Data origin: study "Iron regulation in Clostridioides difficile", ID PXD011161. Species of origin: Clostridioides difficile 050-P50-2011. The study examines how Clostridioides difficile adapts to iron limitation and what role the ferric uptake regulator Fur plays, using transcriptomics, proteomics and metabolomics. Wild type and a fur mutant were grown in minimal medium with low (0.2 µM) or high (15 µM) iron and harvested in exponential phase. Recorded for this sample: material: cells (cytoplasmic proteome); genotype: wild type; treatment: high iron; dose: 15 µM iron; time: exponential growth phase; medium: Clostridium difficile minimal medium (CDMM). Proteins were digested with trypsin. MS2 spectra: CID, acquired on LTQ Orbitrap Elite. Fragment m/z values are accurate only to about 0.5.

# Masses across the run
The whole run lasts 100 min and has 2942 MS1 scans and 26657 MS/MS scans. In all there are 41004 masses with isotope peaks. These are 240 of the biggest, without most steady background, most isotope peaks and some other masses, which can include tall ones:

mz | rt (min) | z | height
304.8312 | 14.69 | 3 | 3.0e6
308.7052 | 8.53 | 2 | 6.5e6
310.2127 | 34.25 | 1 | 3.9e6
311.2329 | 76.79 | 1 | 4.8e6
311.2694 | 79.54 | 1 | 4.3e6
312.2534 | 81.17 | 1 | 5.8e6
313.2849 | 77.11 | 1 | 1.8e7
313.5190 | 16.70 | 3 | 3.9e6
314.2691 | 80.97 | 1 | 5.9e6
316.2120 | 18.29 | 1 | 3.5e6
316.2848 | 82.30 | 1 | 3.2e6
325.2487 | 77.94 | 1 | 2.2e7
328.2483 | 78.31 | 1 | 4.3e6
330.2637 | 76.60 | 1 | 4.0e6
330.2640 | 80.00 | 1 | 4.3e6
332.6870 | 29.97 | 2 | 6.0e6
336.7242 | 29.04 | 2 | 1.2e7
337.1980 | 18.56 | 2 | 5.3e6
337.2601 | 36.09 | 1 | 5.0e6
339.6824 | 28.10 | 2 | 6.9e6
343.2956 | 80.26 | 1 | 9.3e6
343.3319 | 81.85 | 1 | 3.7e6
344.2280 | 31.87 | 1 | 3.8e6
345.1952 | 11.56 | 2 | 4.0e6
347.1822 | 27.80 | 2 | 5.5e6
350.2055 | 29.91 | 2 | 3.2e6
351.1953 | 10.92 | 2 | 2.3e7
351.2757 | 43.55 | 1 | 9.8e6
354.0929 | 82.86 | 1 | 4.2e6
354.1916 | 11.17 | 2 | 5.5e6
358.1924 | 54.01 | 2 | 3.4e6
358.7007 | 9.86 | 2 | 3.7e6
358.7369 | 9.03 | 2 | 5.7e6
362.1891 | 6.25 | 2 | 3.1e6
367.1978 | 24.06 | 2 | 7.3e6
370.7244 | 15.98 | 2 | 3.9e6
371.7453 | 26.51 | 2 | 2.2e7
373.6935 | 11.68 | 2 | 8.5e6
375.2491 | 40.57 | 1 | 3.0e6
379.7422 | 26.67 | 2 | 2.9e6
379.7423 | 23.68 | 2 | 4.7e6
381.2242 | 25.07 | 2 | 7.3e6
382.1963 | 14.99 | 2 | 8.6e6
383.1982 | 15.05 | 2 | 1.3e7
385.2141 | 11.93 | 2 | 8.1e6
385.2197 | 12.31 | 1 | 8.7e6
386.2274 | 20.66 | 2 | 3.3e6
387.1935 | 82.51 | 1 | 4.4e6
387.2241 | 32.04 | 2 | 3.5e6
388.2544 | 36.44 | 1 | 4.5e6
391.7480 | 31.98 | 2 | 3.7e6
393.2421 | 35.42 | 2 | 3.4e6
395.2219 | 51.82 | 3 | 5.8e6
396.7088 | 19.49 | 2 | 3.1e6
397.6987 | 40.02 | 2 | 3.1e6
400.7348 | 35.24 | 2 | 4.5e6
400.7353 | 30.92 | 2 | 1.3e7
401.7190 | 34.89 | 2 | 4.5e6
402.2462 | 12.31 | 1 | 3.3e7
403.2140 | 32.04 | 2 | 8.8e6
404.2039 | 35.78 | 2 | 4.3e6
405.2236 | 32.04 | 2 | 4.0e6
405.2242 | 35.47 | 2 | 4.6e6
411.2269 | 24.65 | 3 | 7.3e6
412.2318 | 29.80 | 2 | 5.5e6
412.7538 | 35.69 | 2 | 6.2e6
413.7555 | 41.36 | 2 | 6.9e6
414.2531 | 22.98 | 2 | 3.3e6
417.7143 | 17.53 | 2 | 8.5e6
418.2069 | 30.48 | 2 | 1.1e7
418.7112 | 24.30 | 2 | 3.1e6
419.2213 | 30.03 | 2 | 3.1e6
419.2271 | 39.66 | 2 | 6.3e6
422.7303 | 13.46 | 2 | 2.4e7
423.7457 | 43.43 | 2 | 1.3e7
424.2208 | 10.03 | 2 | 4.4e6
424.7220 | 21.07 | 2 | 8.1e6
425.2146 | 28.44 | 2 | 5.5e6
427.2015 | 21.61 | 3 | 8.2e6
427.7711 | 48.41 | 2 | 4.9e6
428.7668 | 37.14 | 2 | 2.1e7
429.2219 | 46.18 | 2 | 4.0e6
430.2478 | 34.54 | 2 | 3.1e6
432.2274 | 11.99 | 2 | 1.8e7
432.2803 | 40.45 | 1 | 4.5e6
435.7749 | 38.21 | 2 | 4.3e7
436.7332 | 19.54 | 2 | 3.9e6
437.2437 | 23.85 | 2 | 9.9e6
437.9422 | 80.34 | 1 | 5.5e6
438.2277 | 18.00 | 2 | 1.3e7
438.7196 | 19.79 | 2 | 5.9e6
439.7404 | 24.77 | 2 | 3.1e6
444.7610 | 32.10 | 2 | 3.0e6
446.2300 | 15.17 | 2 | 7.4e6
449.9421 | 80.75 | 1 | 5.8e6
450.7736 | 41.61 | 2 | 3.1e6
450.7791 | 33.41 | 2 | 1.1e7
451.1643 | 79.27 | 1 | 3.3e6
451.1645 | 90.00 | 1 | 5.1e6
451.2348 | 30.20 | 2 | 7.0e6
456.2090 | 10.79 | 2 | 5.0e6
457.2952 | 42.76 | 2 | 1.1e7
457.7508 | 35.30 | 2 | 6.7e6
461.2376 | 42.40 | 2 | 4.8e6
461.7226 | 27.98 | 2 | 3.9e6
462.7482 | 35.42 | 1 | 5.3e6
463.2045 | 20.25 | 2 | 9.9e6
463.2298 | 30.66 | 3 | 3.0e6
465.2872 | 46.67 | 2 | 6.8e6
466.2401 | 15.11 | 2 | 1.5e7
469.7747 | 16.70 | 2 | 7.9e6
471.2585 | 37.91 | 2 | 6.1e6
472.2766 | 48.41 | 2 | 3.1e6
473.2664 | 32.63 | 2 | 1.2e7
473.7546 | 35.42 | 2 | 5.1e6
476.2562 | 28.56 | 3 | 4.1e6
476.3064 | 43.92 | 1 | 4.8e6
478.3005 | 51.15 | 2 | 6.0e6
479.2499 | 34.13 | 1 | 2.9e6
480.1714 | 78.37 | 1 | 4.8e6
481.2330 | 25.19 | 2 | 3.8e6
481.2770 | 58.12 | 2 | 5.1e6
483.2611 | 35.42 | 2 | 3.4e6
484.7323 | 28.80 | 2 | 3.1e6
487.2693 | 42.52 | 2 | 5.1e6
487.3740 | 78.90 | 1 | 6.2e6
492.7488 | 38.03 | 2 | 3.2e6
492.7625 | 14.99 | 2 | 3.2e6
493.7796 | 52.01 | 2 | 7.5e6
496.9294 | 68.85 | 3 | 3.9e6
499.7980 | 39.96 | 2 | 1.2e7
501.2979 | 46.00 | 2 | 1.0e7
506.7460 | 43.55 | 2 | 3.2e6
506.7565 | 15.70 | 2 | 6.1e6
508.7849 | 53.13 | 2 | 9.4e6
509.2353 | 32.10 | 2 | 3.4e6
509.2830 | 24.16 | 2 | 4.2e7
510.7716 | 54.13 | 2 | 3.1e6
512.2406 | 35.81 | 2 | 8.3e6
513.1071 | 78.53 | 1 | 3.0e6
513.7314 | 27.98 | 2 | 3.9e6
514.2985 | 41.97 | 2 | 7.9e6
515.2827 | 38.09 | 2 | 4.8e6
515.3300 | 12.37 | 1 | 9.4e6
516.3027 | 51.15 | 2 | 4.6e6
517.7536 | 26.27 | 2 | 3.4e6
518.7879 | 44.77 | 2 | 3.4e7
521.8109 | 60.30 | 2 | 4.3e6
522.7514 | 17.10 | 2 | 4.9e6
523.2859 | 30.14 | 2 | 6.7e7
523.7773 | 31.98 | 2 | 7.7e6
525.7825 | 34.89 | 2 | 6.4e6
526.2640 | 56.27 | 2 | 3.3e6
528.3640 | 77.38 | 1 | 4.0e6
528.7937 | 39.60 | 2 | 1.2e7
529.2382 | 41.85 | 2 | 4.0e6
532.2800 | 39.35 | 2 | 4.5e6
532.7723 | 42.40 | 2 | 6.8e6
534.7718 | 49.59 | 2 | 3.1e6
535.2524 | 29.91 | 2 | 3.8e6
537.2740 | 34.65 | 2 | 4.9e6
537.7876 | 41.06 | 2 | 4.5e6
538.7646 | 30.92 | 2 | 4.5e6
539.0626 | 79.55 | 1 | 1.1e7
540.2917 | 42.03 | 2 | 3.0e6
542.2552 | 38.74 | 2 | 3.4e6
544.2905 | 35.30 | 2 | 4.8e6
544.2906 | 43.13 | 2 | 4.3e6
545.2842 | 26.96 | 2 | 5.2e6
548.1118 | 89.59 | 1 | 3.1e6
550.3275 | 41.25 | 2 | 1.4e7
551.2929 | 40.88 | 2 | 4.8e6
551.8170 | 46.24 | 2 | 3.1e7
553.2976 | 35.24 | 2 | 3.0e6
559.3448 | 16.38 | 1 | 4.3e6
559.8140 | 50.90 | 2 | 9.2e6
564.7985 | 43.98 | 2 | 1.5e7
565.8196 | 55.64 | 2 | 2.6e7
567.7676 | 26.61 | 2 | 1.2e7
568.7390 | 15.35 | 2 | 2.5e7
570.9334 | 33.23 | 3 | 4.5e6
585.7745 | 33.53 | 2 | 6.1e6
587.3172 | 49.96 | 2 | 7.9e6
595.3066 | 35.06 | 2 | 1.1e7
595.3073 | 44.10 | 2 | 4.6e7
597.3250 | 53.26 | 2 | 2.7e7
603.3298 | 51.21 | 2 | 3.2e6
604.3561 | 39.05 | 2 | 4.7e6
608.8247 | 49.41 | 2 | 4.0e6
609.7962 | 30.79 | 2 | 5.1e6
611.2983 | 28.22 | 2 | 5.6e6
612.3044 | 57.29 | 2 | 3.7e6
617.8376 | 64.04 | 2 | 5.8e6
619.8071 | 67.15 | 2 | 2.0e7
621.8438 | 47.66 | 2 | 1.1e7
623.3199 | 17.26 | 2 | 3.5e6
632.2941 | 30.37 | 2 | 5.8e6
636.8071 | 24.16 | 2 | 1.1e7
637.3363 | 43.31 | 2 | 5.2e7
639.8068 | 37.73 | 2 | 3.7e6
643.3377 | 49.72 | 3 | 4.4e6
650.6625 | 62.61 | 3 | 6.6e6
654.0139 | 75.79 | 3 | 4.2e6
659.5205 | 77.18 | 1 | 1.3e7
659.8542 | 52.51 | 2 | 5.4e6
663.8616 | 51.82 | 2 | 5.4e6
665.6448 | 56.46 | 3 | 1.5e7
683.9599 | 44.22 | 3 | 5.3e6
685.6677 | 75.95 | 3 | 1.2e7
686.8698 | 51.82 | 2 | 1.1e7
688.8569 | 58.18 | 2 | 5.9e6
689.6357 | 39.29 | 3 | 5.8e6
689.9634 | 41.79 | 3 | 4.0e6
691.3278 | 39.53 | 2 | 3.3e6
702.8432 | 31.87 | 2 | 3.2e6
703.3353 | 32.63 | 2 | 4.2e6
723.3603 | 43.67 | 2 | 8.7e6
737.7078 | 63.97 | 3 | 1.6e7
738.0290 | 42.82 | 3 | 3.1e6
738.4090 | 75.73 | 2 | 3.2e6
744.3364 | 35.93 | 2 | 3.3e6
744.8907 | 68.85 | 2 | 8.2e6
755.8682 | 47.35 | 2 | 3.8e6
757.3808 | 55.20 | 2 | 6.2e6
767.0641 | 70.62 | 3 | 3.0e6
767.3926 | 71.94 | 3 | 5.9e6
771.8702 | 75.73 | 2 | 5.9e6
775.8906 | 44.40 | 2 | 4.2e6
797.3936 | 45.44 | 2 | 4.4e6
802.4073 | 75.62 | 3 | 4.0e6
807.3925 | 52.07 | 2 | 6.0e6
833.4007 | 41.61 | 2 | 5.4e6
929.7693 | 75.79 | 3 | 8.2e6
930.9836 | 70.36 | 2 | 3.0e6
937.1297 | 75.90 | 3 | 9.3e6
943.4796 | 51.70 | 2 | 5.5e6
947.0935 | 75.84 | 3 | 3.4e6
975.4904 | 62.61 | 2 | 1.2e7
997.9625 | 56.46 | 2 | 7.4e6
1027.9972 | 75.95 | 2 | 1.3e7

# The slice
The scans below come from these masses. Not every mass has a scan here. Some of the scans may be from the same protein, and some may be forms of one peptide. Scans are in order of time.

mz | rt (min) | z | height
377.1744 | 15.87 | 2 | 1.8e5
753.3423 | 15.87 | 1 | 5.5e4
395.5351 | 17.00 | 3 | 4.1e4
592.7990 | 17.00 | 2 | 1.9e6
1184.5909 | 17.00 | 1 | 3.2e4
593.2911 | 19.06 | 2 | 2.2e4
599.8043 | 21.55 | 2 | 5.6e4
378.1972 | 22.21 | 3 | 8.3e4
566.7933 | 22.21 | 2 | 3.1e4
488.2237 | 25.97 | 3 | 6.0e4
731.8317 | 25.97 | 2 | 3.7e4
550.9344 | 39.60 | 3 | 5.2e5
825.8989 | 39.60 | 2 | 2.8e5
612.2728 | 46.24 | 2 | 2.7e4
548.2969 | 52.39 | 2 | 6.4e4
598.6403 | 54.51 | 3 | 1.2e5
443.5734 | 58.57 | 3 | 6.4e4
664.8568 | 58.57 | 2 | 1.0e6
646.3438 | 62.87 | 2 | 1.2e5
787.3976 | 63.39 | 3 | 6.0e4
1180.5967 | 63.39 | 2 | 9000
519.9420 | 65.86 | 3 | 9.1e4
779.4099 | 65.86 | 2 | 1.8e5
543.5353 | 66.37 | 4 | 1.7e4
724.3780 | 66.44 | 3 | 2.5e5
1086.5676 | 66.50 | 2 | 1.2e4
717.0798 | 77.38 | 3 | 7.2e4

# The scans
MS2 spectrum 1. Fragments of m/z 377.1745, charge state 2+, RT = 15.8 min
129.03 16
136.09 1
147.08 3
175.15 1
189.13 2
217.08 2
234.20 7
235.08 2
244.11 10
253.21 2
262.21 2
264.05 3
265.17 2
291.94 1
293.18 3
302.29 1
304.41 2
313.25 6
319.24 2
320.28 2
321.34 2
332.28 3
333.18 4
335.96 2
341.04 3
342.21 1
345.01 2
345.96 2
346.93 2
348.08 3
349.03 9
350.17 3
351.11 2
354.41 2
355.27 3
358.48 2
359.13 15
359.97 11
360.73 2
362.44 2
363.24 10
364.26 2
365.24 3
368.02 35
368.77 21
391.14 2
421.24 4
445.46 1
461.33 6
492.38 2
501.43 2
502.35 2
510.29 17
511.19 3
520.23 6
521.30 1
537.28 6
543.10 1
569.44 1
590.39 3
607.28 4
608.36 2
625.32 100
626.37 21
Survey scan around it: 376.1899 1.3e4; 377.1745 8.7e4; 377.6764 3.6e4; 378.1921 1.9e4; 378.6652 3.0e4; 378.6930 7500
Fragment annotation: b2 = 129.03 | y1 = 147.08 | y2 = 234.20 | b3 = 244.11 | y6++ = 349.03 | y3 = 363.24 | y3 isotope = 364.26 | p-H2O++ = 368.02 | y4 = 510.29 | y4 isotope = 511.19 | b5 = 520.23 | b5 isotope = 521.30 | y5 = 625.32 | y5 isotope = 626.37
Candidate: GADFESK
Estimated confidence: very high
Close rivals: none found

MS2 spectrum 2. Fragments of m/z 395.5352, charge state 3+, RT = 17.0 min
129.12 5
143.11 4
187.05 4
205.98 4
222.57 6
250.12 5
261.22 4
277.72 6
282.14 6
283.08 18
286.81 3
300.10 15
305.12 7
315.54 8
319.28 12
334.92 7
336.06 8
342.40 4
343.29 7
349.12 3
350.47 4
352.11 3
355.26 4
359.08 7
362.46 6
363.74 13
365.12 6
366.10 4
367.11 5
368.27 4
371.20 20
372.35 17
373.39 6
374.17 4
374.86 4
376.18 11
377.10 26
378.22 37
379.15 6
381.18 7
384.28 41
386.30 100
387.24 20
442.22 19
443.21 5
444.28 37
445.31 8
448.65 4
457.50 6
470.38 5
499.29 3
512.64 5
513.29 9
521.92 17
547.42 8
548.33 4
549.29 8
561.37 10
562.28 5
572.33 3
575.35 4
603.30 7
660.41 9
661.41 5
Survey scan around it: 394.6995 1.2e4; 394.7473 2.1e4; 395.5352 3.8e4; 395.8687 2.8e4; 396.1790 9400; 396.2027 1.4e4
Fragment annotation: b2 = 143.11 | b4 = 343.29 | b8++ = 371.20 | b5 = 442.22 | b5 isotope = 443.21 | y4 = 444.28 | y4 isotope = 445.31 | b6 = 499.29 | y10++ = 521.92 | y5 = 572.33
Candidate: AAEAVGNQPEAK
Estimated confidence: very high
Close rivals: none found

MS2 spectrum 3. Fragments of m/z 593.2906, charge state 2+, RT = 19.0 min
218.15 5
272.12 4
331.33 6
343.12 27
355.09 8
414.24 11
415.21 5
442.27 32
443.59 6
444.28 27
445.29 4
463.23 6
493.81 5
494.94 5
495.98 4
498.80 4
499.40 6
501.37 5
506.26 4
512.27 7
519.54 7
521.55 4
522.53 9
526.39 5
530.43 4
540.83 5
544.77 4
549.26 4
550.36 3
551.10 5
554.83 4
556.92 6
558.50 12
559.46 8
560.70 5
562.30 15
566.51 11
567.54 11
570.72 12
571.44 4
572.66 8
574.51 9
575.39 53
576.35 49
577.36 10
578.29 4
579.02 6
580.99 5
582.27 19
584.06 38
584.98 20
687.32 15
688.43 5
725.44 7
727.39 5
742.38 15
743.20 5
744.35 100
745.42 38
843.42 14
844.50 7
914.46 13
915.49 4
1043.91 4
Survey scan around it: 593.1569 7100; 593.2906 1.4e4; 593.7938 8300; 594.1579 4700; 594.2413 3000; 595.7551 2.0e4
Against scan 2, the neutral mass is about 0.98 Da heavier. Shared peaks include scan 2's b4, b5 and y4.
Fragment annotation: y2 = 218.15 | b3 = 272.12 | b4 = 343.12 | a5 = 414.24 | b5 = 442.27 | y4 = 444.28 | y4 isotope = 445.29 | y10++ = 522.53 | p-H2O++ = 584.06 | y6 = 687.32 | y6 isotope = 688.43 | y7-NH3 = 727.39 | b8 = 742.38 | b8 isotope = 743.20 | y7 = 744.35 | y7 isotope = 745.42 | y8 = 843.42 | y8 isotope = 844.50 | y9 = 914.46 | y9 isotope = 915.49
Candidate: AAEAVGN[+0.9840]QPEAK
Estimated confidence: moderate
Close rivals: AAEAVGNQ[+0.9840]PEAK - very low
The doubt is over which residue is modified.

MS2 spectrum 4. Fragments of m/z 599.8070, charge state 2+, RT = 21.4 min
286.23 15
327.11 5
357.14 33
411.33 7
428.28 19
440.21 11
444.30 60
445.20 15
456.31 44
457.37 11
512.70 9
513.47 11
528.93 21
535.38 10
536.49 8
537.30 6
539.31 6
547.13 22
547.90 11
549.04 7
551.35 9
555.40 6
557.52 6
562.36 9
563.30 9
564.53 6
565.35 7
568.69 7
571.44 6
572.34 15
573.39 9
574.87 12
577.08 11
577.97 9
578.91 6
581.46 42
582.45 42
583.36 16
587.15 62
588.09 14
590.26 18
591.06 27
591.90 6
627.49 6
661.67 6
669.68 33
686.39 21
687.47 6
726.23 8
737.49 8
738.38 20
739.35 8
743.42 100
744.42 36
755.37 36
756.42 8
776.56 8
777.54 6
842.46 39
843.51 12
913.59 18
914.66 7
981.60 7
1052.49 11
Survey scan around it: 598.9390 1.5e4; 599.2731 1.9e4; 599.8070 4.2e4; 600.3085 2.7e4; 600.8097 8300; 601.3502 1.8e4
Compared with scan 2, this peptide measures about 14.02 Da heavier. Shared peaks include scan 2's y4 and y5. Shifted by that mass, divided by the ion's charge: that scan's b4 to 357.14, b5 to 456.31, y10++ to 528.93.
Fragment annotation: b3 = 286.23 | b4 = 357.14 | a5 = 428.28 | y4 = 444.30 | y4 isotope = 445.20 | b5 = 456.31 | b5 isotope = 457.37 | y10++ = 528.93 | y5 = 572.34 | p-H2O++ = 591.06 | b7 = 627.49 | y6 = 686.39 | y6 isotope = 687.47 | b8-H2O = 737.49 | b8-NH3 = 738.38 | b8-NH3 isotope = 739.35 | y7 = 743.42 | y7 isotope = 744.42 | b8 = 755.37 | b8 isotope = 756.42 | y8 = 842.46 | y8 isotope = 843.51 | y9 = 913.59 | y9 isotope = 914.66 | b10 = 981.60 | b11 = 1052.49
Candidate: AAE[+14.0157]AVGNQPEAK
Estimated confidence: high
Close rivals: none found

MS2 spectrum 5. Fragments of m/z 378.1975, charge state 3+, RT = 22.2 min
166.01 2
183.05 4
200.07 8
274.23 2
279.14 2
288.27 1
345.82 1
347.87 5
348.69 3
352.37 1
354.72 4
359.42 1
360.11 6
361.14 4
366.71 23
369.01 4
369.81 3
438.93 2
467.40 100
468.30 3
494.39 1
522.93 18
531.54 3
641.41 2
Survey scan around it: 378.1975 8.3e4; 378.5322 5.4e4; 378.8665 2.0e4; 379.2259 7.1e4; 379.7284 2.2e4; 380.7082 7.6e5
Fragment annotation: b2-NH3 = 183.05 | b2 = 200.07 | y4++ = 274.23 | y9+++ = 354.72 | y8++ = 467.40 | y9++ = 531.54
Candidate: AQGEAEMIKR
Estimated confidence: high
Close rivals: none found

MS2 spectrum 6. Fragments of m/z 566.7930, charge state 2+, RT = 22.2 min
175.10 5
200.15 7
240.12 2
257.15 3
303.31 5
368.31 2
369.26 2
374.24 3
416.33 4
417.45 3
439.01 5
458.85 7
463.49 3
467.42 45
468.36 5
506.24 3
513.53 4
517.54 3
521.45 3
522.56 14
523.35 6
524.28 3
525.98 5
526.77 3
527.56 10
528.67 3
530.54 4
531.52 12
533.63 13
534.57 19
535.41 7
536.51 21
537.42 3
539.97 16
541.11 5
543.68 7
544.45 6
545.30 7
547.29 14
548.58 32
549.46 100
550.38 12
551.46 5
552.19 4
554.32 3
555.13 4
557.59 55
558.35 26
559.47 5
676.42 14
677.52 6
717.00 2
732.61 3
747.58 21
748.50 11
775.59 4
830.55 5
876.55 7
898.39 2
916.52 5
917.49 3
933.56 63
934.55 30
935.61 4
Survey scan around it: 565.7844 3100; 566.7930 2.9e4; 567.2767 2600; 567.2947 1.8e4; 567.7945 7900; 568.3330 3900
Same neutral mass as scan 5, in a different charge state and at about the same time. Shared peaks include that scan's b2, y8++ and y9++.
Fragment annotation: y1 = 175.10 | b2 = 200.15 | b3-NH3 = 240.12 | b3 = 257.15 | y2 = 303.31 | b4-H2O = 368.31 | b4-NH3 = 369.26 | y6++ = 374.24 | y3 = 416.33 | y8++ = 467.42 | y9-H2O++ = 522.56 | y9++ = 531.52 | y4 = 547.29 | p-H2O++ = 557.59 | y5 = 676.42 | y5 isotope = 677.52 | y6 = 747.58 | y6 isotope = 748.50 | b8 = 830.55 | y7 = 876.55 | y8-NH3 = 916.52 | y8-NH3 isotope = 917.49 | y8 = 933.56 | y8 isotope = 934.55
Candidate: AQGEAEMIKR
Estimated confidence: very high
Close rivals: none found

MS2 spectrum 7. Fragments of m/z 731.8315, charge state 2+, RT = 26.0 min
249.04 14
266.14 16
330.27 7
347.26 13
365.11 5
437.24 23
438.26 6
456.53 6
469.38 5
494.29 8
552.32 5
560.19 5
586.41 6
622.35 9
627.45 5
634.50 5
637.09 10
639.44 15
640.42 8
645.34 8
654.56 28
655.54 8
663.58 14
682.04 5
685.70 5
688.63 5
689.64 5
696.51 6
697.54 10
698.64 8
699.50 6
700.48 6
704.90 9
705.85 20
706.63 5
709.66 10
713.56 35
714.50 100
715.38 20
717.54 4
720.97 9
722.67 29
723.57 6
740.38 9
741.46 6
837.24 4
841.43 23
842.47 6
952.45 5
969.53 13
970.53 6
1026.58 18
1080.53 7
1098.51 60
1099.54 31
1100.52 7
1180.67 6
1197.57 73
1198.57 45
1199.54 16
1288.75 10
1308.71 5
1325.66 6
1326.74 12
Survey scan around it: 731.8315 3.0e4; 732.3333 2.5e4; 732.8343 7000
Fragment annotation: b2-NH3 = 249.04 | b2 = 266.14 | b3-H2O = 347.26 | b3 = 365.11 | y3 = 437.24 | y3 isotope = 438.26 | b4 = 494.29 | y4 = 552.32 | b5 = 622.35 | y5 = 639.44 | y5 isotope = 640.42 | y11-H2O++ = 654.56 | y11++ = 663.58 | p-H2O++ = 722.67 | y6 = 740.38 | y7 = 841.43 | y7 isotope = 842.47 | y8-NH3 = 952.45 | y8 = 969.53 | y8 isotope = 970.53 | b9 = 1026.58 | y9-H2O = 1080.53 | y9 = 1098.51 | y9 isotope = 1099.54 | y10-NH3 = 1180.67 | y10 = 1197.57 | y10 isotope = 1198.57 | b11 = 1288.75 | y11-NH3 = 1308.71 | y11 = 1325.66
Candidate: HQVEQTTSDFDR
Estimated confidence: very high
Close rivals: none found

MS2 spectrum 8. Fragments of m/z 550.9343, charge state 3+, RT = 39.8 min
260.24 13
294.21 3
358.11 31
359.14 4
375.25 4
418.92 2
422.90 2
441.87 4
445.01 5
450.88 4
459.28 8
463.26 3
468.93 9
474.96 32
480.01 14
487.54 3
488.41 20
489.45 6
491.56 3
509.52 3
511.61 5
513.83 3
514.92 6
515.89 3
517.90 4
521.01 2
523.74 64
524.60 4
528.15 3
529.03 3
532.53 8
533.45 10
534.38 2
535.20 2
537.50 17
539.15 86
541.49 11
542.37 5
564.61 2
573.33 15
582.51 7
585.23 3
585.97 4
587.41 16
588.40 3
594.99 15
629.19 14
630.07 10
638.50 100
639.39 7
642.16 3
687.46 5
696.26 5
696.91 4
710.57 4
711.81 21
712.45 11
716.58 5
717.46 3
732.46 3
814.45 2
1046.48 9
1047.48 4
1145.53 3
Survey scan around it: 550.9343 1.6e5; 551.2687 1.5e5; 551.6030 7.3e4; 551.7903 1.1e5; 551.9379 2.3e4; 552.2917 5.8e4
Fragment annotation: y2 = 260.24 | b3-H2O or y3-NH3 = 358.11 | y3 = 375.25 | y7++ = 422.90 | b8-H2O++ = 459.28 | b4 = 463.26 | y12+++ = 474.96 | y8++ = 480.01 | y4 = 488.41 | y4 isotope = 489.45 | b9-H2O++ = 523.74 | y9++ = 537.50 | b10-H2O++ = 573.33 | b10++ = 582.51 | y5 = 587.41 | y5 isotope = 588.40 | y10++ = 594.99 | y11++ = 638.50 | y12++ = 711.81 | y6 = 716.58 | y6 isotope = 717.46 | b9-H2O = 1046.48 | b9-H2O isotope = 1047.48 | b10-H2O = 1145.53
Candidate: EVM[+15.9949]SDDNKEVLDIK
Estimated confidence: very high
Close rivals: none found

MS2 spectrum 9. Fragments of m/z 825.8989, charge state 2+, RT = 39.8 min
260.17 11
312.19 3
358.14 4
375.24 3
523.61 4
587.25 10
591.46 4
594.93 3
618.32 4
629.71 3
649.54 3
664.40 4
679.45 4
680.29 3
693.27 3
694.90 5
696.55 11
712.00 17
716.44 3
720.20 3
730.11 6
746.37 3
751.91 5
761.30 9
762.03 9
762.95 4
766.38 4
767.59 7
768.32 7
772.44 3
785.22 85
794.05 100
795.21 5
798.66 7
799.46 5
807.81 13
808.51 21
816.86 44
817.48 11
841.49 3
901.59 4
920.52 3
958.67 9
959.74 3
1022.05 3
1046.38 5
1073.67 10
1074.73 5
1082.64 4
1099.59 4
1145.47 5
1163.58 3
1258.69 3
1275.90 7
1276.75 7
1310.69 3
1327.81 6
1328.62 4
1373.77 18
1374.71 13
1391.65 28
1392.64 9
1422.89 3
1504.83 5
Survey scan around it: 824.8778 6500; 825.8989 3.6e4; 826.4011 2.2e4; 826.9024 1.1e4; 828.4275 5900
Same neutral mass as scan 8, in a different charge state and at about the same time. Recurring here: scan 8's y2, y3, y5, y6, y10++ and y12++.
Fragment annotation: y2 = 260.17 | y3 = 375.24 | y5 = 587.25 | y10++ = 594.93 | b6 = 693.27 | b12++ = 696.55 | y12++ = 712.00 | y6 = 716.44 | y13++ = 761.30 | p-H2O++ = 816.86 | y8 = 958.67 | y8 isotope = 959.74 | b9-H2O = 1046.38 | y9 = 1073.67 | y9 isotope = 1074.73 | b10-H2O = 1145.47 | b10 = 1163.58 | y11 = 1275.90 | b12-H2O = 1373.77 | b12 = 1391.65 | b12 isotope = 1392.64 | y12 = 1422.89
Candidate: EVM[+15.9949]SDDNKEVLDIK
Estimated confidence: very high
Close rivals: none found

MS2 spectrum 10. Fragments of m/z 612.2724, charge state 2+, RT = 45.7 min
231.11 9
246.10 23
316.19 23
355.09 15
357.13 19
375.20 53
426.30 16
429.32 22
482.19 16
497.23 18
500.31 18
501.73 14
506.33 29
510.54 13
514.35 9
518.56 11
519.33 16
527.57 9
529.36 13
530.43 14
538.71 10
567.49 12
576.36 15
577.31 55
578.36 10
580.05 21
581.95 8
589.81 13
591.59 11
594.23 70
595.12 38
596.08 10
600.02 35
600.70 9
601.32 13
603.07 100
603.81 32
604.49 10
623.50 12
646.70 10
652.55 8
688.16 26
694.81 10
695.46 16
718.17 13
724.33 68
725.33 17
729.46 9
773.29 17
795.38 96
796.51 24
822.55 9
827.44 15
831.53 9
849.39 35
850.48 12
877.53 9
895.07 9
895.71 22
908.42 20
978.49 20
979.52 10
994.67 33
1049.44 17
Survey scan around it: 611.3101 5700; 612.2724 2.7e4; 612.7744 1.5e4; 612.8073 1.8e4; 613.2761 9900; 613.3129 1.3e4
Fragment annotation: y2 = 246.10 | b3 = 316.19 | y3 = 375.20 | b4 = 429.32 | b5-H2O = 482.19 | b5 = 500.31 | y4 = 506.33 | y9++ = 519.33 | y5 = 577.31 | y5 isotope = 578.36 | p-H2O++ = 603.07 | y6 = 724.33 | y6 isotope = 725.33 | y7 = 795.38 | y7 isotope = 796.51 | b8 = 849.39 | b8 isotope = 850.48 | y8 = 908.42 | b9 = 978.49 | b9 isotope = 979.52 | b10 = 1049.44
Candidate: ADELAM[+15.9949]AMEAR
Estimated confidence: very high
Close rivals: none found

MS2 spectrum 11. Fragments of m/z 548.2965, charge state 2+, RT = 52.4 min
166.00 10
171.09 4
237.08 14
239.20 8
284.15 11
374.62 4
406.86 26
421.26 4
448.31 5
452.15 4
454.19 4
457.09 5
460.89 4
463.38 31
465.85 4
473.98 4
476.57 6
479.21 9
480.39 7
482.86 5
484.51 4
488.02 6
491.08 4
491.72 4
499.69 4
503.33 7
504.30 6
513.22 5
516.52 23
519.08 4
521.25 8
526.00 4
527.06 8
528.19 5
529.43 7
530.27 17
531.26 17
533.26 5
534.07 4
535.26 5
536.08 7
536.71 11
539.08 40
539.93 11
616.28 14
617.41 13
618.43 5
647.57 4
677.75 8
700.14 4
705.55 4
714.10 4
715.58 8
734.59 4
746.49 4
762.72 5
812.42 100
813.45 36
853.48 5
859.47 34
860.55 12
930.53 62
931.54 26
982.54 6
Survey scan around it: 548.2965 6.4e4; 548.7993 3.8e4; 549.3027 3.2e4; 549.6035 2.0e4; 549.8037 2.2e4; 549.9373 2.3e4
Fragment annotation: y1 = 166.00 | b2 = 171.09 | y2 = 237.08 | b3 = 284.15 | y7++ = 406.86 | y8++ = 463.38 | y4 = 479.21 | y9++ = 491.72 | p-H2O++ = 539.08 | y5 = 616.28 | b6 = 617.41 | b6 isotope = 618.43 | b7 = 746.49 | y7 = 812.42 | y7 isotope = 813.45 | b8 = 859.47 | b8 isotope = 860.55 | b9 = 930.53 | b9 isotope = 931.54 | y9 = 982.54
Candidate: IGLPVHELAM[+15.9949]
Estimated confidence: very high
Close rivals: none found

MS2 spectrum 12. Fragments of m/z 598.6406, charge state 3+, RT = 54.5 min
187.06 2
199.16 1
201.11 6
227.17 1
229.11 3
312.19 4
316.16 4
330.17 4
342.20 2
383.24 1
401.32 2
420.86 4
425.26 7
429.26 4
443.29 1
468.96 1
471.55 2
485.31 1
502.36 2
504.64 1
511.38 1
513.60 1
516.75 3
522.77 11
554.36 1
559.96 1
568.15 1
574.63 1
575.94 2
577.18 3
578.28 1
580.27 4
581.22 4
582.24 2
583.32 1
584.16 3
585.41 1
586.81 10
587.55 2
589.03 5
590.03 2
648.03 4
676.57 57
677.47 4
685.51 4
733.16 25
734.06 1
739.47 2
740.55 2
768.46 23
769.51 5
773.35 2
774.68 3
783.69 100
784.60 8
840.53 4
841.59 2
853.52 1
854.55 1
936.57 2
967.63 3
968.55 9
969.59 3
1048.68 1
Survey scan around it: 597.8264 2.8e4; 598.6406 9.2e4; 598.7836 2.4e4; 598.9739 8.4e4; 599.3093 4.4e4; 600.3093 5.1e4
Fragment annotation: a2 = 201.11 | b2 = 229.11 | b3-H2O = 312.19 | b3 = 330.17 | y8++ = 420.86 | b4-H2O = 425.26 | y14+++ = 522.77 | y11++ = 648.03 | y12++ = 676.57 | y13++ = 733.16 | b7-H2O = 773.35 | y14++ = 783.69 | y8 = 840.53 | y8 isotope = 841.59
Candidate: DITIGQYYPTSSAIHK
Estimated confidence: very high
Close rivals: none found

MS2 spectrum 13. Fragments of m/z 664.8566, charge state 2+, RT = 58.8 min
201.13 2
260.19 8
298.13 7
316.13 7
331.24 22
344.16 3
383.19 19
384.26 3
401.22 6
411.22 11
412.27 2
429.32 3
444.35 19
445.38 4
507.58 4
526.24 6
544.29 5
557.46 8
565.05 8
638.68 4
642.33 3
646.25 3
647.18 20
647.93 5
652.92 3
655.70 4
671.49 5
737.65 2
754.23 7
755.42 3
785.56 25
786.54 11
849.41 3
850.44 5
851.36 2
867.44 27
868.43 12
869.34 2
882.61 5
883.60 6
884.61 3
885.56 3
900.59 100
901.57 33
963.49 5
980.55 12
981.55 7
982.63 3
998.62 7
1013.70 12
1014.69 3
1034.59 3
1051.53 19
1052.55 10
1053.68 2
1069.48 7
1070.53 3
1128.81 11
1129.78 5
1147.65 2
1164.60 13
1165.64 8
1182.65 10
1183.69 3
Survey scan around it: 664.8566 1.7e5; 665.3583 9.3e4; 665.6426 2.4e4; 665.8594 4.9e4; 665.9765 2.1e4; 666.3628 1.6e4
Fragment annotation: b2 = 201.13 | y2 = 260.19 | b3-H2O = 298.13 | b3 = 316.13 | y3 = 331.24 | a4 = 401.22 | b4-H2O = 411.22 | b4 = 429.32 | y4 = 444.35 | y4 isotope = 445.38 | b5-H2O = 526.24 | b5 = 544.29 | y5 = 557.46 | y10++ = 565.05 | y6 = 671.49 | y7 = 785.56 | y7 isotope = 786.54 | b8-H2O = 867.44 | y8-H2O = 882.61 | y8-NH3 = 883.60 | y8-NH3 isotope = 884.61 | b8 = 885.56 | y8 = 900.59 | y8 isotope = 901.57 | b9-H2O = 980.55 | b9 = 998.62 | y9 = 1013.70 | y9 isotope = 1014.69 | b10-H2O = 1051.53 | b10 = 1069.48 | b10 isotope = 1070.53 | y10 = 1128.81 | y10 isotope = 1129.78 | b11-H2O = 1164.60 | b11 = 1182.65 | b11 isotope = 1183.69
Candidate: EADIDNNILALK
Estimated confidence: very high
Close rivals: none found

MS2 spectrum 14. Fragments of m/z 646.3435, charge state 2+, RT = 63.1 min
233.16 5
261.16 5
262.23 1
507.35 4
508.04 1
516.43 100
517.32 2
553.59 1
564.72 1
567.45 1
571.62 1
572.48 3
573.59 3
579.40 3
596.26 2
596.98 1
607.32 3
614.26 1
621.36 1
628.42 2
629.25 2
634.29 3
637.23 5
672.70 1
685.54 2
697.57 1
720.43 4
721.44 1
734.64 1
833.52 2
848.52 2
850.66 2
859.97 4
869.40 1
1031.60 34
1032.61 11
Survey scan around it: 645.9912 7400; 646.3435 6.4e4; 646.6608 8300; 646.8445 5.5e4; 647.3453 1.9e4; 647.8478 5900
Fragment annotation: a2 = 233.16 | b2 = 261.16 | y9-H2O++ = 507.35 | y9++ = 516.43 | b5 = 572.48 | y5 = 607.32 | b6 = 685.54 | y6 = 720.43 | y6 isotope = 721.44 | y9 = 1031.60 | y9 isotope = 1032.61
Candidate: FIPTLLDETDK
Estimated confidence: very high
Close rivals: none found

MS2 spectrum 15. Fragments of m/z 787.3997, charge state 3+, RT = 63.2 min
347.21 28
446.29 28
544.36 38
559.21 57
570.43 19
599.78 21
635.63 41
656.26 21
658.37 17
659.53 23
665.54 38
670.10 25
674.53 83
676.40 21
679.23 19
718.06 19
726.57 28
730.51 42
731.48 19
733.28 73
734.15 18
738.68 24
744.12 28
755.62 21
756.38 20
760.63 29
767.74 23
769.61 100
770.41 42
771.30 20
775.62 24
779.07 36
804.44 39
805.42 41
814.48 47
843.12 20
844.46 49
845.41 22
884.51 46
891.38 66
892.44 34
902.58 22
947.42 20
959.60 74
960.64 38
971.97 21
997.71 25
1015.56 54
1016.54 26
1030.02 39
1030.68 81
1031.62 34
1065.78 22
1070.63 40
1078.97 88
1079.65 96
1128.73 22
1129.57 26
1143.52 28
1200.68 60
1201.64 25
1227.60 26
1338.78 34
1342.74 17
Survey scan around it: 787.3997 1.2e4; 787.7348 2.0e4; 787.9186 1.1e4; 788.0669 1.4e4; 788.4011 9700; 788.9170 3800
Fragment annotation: y9++ = 446.29 | b11++ = 599.78 | b12++ = 635.63 | y6-H2O = 658.37 | b13-H2O++ = 670.10 | y6 = 676.40 | b13++ = 679.23 | b14-H2O++ = 726.57 | y7 = 733.28 | y7 isotope = 734.15 | y15++ = 738.68 | b15++ = 779.07 | y8 = 804.44 | b16-H2O++ = 805.42 | b16++ = 814.48 | b17++ = 843.12 | b8 = 884.51 | y9 = 891.38 | y9 isotope = 892.44 | y19++ = 959.60 | b21++ = 1078.97
Candidate: IVETQEAISQVASISAGDEEVGK
Estimated confidence: high
Close rivals: none found

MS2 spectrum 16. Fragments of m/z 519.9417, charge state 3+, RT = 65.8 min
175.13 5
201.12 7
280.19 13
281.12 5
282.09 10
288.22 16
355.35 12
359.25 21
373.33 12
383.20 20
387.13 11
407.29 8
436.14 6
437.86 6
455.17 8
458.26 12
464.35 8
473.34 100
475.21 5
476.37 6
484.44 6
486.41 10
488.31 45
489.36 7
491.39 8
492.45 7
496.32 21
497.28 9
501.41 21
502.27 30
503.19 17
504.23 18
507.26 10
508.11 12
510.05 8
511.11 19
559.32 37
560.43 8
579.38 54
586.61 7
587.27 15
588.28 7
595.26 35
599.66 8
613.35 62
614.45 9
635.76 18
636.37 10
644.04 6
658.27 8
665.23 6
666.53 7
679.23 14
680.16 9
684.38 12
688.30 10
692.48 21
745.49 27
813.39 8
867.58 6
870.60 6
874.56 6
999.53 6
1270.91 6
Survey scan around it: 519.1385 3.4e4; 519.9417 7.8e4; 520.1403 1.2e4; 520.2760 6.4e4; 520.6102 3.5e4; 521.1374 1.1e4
Fragment annotation: y1 = 175.13 | b4++ = 201.12 | y5++ = 280.19 | y2 = 288.22 | y3 = 359.25 | y7++ = 373.33 | b4-H2O = 383.20 | b8++ = 407.29 | y8++ = 437.86 | y9-H2O++ = 464.35 | y9++ = 473.34 | y4 = 488.31 | y4 isotope = 489.36 | b10-H2O++ = 491.39 | b5-H2O = 496.32 | b5-H2O isotope = 497.28 | y5 = 559.32 | y5 isotope = 560.43 | y11++ = 579.38 | b6-H2O = 595.26 | b6 = 613.35 | b6 isotope = 614.45 | b13++ or y12++ = 635.76 | b7 = 684.38 | y6 = 688.30 | b14++ = 692.48 | y7 = 745.49 | b8 = 813.39 | b9 = 870.60 | y8 = 874.56 | b10 = 999.53
Candidate: ESAILVAEGEAEAIR
Estimated confidence: very high
Close rivals: none found

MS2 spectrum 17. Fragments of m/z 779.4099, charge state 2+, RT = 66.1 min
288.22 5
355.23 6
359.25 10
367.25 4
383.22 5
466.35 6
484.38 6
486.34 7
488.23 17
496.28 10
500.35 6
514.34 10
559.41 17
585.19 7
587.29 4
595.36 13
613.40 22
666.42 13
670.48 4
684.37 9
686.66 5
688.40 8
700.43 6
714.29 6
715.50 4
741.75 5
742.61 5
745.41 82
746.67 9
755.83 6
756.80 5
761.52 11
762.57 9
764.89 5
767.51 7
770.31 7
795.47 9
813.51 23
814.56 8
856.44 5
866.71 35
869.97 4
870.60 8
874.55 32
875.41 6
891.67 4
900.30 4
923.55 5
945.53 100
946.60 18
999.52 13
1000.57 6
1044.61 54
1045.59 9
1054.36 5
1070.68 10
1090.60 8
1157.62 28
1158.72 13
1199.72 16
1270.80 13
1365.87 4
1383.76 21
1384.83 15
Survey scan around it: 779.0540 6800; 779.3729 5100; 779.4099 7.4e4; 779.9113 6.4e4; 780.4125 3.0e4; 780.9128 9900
Same neutral mass as scan 16, in a different charge state and at about the same time. The peaks in common include that scan's b9, b10, y3, y4, y5, y6, y7 and y8.
Fragment annotation: y3 = 359.25 | b4-H2O = 383.22 | a5 = 486.34 | y4 = 488.23 | b5-H2O = 496.28 | b5 = 514.34 | y5 = 559.41 | b6-H2O = 595.36 | b6 = 613.40 | b7-H2O = 666.42 | y6-H2O = 670.48 | b7 = 684.37 | y6 = 688.40 | y7 = 745.41 | b8-H2O = 795.47 | b8 = 813.51 | b8 isotope = 814.56 | y8-H2O = 856.44 | b9 = 870.60 | y8 = 874.55 | y8 isotope = 875.41 | y9 = 945.53 | y9 isotope = 946.60 | b10 = 999.52 | b10 isotope = 1000.57 | y10 = 1044.61 | y10 isotope = 1045.59 | b11 = 1070.68 | y11 = 1157.62 | y11 isotope = 1158.72 | b12 = 1199.72 | y12 = 1270.80 | b14-H2O = 1365.87 | b14 = 1383.76 | b14 isotope = 1384.83
Candidate: ESAILVAEGEAEAIR
Estimated confidence: very high
Close rivals: none found

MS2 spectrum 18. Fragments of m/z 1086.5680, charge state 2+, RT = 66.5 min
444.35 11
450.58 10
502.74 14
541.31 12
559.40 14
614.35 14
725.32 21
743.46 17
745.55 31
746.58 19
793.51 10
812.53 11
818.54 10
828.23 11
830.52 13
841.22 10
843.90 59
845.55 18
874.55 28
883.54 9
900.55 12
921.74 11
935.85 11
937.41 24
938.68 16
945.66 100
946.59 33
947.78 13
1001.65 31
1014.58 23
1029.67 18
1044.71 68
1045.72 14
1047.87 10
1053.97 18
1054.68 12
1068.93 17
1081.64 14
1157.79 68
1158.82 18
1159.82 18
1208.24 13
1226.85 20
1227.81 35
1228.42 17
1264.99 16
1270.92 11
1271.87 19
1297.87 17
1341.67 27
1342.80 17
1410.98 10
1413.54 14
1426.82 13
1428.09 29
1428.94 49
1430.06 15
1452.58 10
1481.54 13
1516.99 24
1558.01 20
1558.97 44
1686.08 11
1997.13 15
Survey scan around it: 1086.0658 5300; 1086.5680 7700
Fragment annotation: y5 = 559.40 | b6 = 614.35 | b7 = 743.46 | y7 = 745.55 | y7 isotope = 746.58 | b8-H2O = 812.53 | b8 = 830.52 | y16++ = 843.90 | y8 = 874.55 | b9-H2O = 883.54 | y9 = 945.66 | y9 isotope = 946.59 | b10 = 1014.58 | y10 = 1044.71 | y10 isotope = 1045.72 | y11 = 1157.79 | y11 isotope = 1158.82 | b12 = 1226.85 | y12 = 1270.92 | b13 = 1297.87 | y14-H2O = 1410.98 | b14 = 1426.82 | y14 = 1428.94 | y14 isotope = 1430.06 | y15 = 1558.01 | y16 = 1686.08 | b20 = 1997.13
Candidate: VAEGEKESAILVAEGEAEAIR with an M+1 precursor
Estimated confidence: very high
Close rivals: none found

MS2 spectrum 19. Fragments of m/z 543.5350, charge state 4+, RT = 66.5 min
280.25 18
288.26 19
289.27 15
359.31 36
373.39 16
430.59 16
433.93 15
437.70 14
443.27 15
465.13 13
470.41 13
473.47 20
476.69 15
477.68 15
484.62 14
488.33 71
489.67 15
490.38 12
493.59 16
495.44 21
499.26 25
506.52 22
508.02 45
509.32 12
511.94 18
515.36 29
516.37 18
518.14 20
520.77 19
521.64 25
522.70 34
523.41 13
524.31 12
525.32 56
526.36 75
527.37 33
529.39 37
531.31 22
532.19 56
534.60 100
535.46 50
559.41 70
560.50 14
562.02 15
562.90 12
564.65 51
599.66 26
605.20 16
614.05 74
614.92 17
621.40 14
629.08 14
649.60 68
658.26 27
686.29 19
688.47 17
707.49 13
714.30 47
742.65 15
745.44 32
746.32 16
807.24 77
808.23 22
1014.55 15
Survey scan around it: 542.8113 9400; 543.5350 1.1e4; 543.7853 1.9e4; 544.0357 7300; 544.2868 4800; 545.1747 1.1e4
Against scan 17, the neutral mass is about 613.31 Da heavier. Recurring here: that scan's y3, y4, y5, y6 and y7.
Fragment annotation: y5++ = 280.25 | y2 = 288.26 | y3 = 359.31 | y7++ = 373.39 | y9++ = 473.47 | y4 = 488.33 | b10++ = 508.02 | y10++ = 522.70 | y5 = 559.41 | y5 isotope = 560.50 | b11++ = 564.65 | b12++ = 614.05 | b13++ = 649.60 | y6 = 688.47 | b15++ = 742.65 | y7 = 745.44 | y7 isotope = 746.32 | b16++ = 807.24 | b10 = 1014.55
Candidate: VAEGEKESAILVAEGEAEAIR
Estimated confidence: very high
Close rivals: none found

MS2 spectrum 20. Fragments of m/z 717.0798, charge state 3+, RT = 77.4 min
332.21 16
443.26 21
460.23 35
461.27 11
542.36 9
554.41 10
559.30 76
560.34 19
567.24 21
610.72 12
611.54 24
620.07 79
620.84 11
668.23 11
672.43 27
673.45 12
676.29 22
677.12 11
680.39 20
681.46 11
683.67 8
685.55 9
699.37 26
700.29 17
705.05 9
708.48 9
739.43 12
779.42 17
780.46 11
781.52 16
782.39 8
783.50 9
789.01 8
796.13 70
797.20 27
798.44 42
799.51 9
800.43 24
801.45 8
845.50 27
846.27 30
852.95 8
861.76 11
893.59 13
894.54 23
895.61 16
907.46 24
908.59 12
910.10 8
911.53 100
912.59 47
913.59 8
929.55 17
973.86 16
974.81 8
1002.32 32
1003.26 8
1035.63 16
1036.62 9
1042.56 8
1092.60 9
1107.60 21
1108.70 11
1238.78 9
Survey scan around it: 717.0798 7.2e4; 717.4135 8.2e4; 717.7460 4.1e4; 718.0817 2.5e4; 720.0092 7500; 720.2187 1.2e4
Fragment annotation: y3 = 332.21 | y4-NH3 = 443.26 | y4 = 460.23 | y4 isotope = 461.27 | b10++ = 554.41 | y5 = 559.30 | y5 isotope = 560.34 | y11++ = 620.07 | y6 = 672.43 | y6 isotope = 673.45 | b13++ = 739.43 | b14++ = 796.13 | b7 = 798.44 | b7 isotope = 799.51 | y7 = 800.43 | y7 isotope = 801.45 | b15++ = 845.50 | y15++ = 861.76 | b8 = 911.53 | b8 isotope = 912.59 | y8 = 929.55 | b17++ = 973.86 | b18++ = 1002.32 | y9 = 1042.56 | b10 = 1107.60 | b10 isotope = 1108.70 | y11 = 1238.78
Candidate: ISNIQELLPVLEQIVQQGK
Estimated confidence: very high
Close rivals: none found

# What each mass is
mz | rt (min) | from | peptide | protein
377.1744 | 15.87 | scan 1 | GADFESK | Energy-coupling factor transporter transmembrane protein EcfT (A0AAX3H4R6)
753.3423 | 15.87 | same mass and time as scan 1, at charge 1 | GADFESK | Energy-coupling factor transporter transmembrane protein EcfT (A0AAX3H4R6)
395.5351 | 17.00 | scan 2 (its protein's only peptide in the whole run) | AAEAVGNQPEAK | atpE (rests on one peptide)
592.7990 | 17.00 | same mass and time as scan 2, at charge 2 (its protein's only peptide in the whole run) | AAEAVGNQPEAK | atpE (rests on one peptide)
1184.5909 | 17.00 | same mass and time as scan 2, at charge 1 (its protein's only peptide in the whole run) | AAEAVGNQPEAK | atpE (rests on one peptide)
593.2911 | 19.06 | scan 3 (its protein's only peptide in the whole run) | AAEAVGN[+0.9840]QPEAK (site uncertain) | atpE (rests on one peptide)
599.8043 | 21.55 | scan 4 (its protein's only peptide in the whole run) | AAE[+14.0157]AVGNQPEAK | atpE (rests on one peptide)
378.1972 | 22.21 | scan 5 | AQGEAEMIKR | Band 7 domain-containing protein (A0A069AU23)
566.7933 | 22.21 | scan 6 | AQGEAEMIKR | Band 7 domain-containing protein (A0A069AU23)
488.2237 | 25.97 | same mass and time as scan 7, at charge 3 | HQVEQTTSDFDR | groEL
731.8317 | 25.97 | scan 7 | HQVEQTTSDFDR | groEL
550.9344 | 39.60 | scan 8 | EVM[+15.9949]SDDNKEVLDIK | Band 7 domain-containing protein (A0A069AU23)
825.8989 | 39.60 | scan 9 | EVM[+15.9949]SDDNKEVLDIK | Band 7 domain-containing protein (A0A069AU23)
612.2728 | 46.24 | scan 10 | ADELAM[+15.9949]AMEAR | Energy-coupling factor transporter transmembrane protein EcfT (A0AAX3H4R6)
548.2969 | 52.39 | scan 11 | IGLPVHELAM[+15.9949] | Energy-coupling factor transporter transmembrane protein EcfT (A0AAX3H4R6)
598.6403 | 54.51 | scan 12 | DITIGQYYPTSSAIHK | Energy-coupling factor transporter transmembrane protein EcfT (A0AAX3H4R6)
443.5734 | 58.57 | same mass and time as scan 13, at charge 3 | EADIDNNILALK | Band 7 domain-containing protein (A0A069AU23)
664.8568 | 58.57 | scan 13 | EADIDNNILALK | Band 7 domain-containing protein (A0A069AU23)
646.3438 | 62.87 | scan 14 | FIPTLLDETDK | Energy-coupling factor transporter transmembrane protein EcfT (A0AAX3H4R6)
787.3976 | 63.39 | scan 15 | IVETQEAISQVASISAGDEEVGK | groEL
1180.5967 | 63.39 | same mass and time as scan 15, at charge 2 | IVETQEAISQVASISAGDEEVGK | groEL
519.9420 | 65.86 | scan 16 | ESAILVAEGEAEAIR | Band 7 domain-containing protein (A0A069AU23)
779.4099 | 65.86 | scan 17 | ESAILVAEGEAEAIR | Band 7 domain-containing protein (A0A069AU23)
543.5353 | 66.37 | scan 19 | VAEGEKESAILVAEGEAEAIR | Band 7 domain-containing protein (A0A069AU23)
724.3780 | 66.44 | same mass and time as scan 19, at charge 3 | VAEGEKESAILVAEGEAEAIR | Band 7 domain-containing protein (A0A069AU23)
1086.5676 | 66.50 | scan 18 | VAEGEKESAILVAEGEAEAIR with an M+1 precursor | Band 7 domain-containing protein (A0A069AU23)
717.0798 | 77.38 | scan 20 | ISNIQELLPVLEQIVQQGK | groEL

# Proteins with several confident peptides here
- Scans 1, 10, 11, 12 and 14: 5 peptides of Energy-coupling factor transporter transmembrane protein EcfT (cbiQ_2, A0AAX3H4R6). These scans cover residues 4-19, 149-158, 166-176, 185-191 and 215-225 of its 267 residues.
- Scans 5, 6, 8, 9, 13, 16, 17, 18 and 19: 5 peptides of Band 7 domain-containing protein (BN1095_630004, A0A069AU23). These scans cover residues 224-244, 251-260, 278-289 and 323-336 of its 347 residues.
- Scans 7, 15 and 20: 3 peptides of Chaperonin GroEL (groEL, Q9KKF0). These scans cover residues 136-158, 225-243 and 349-360 of its 540 residues.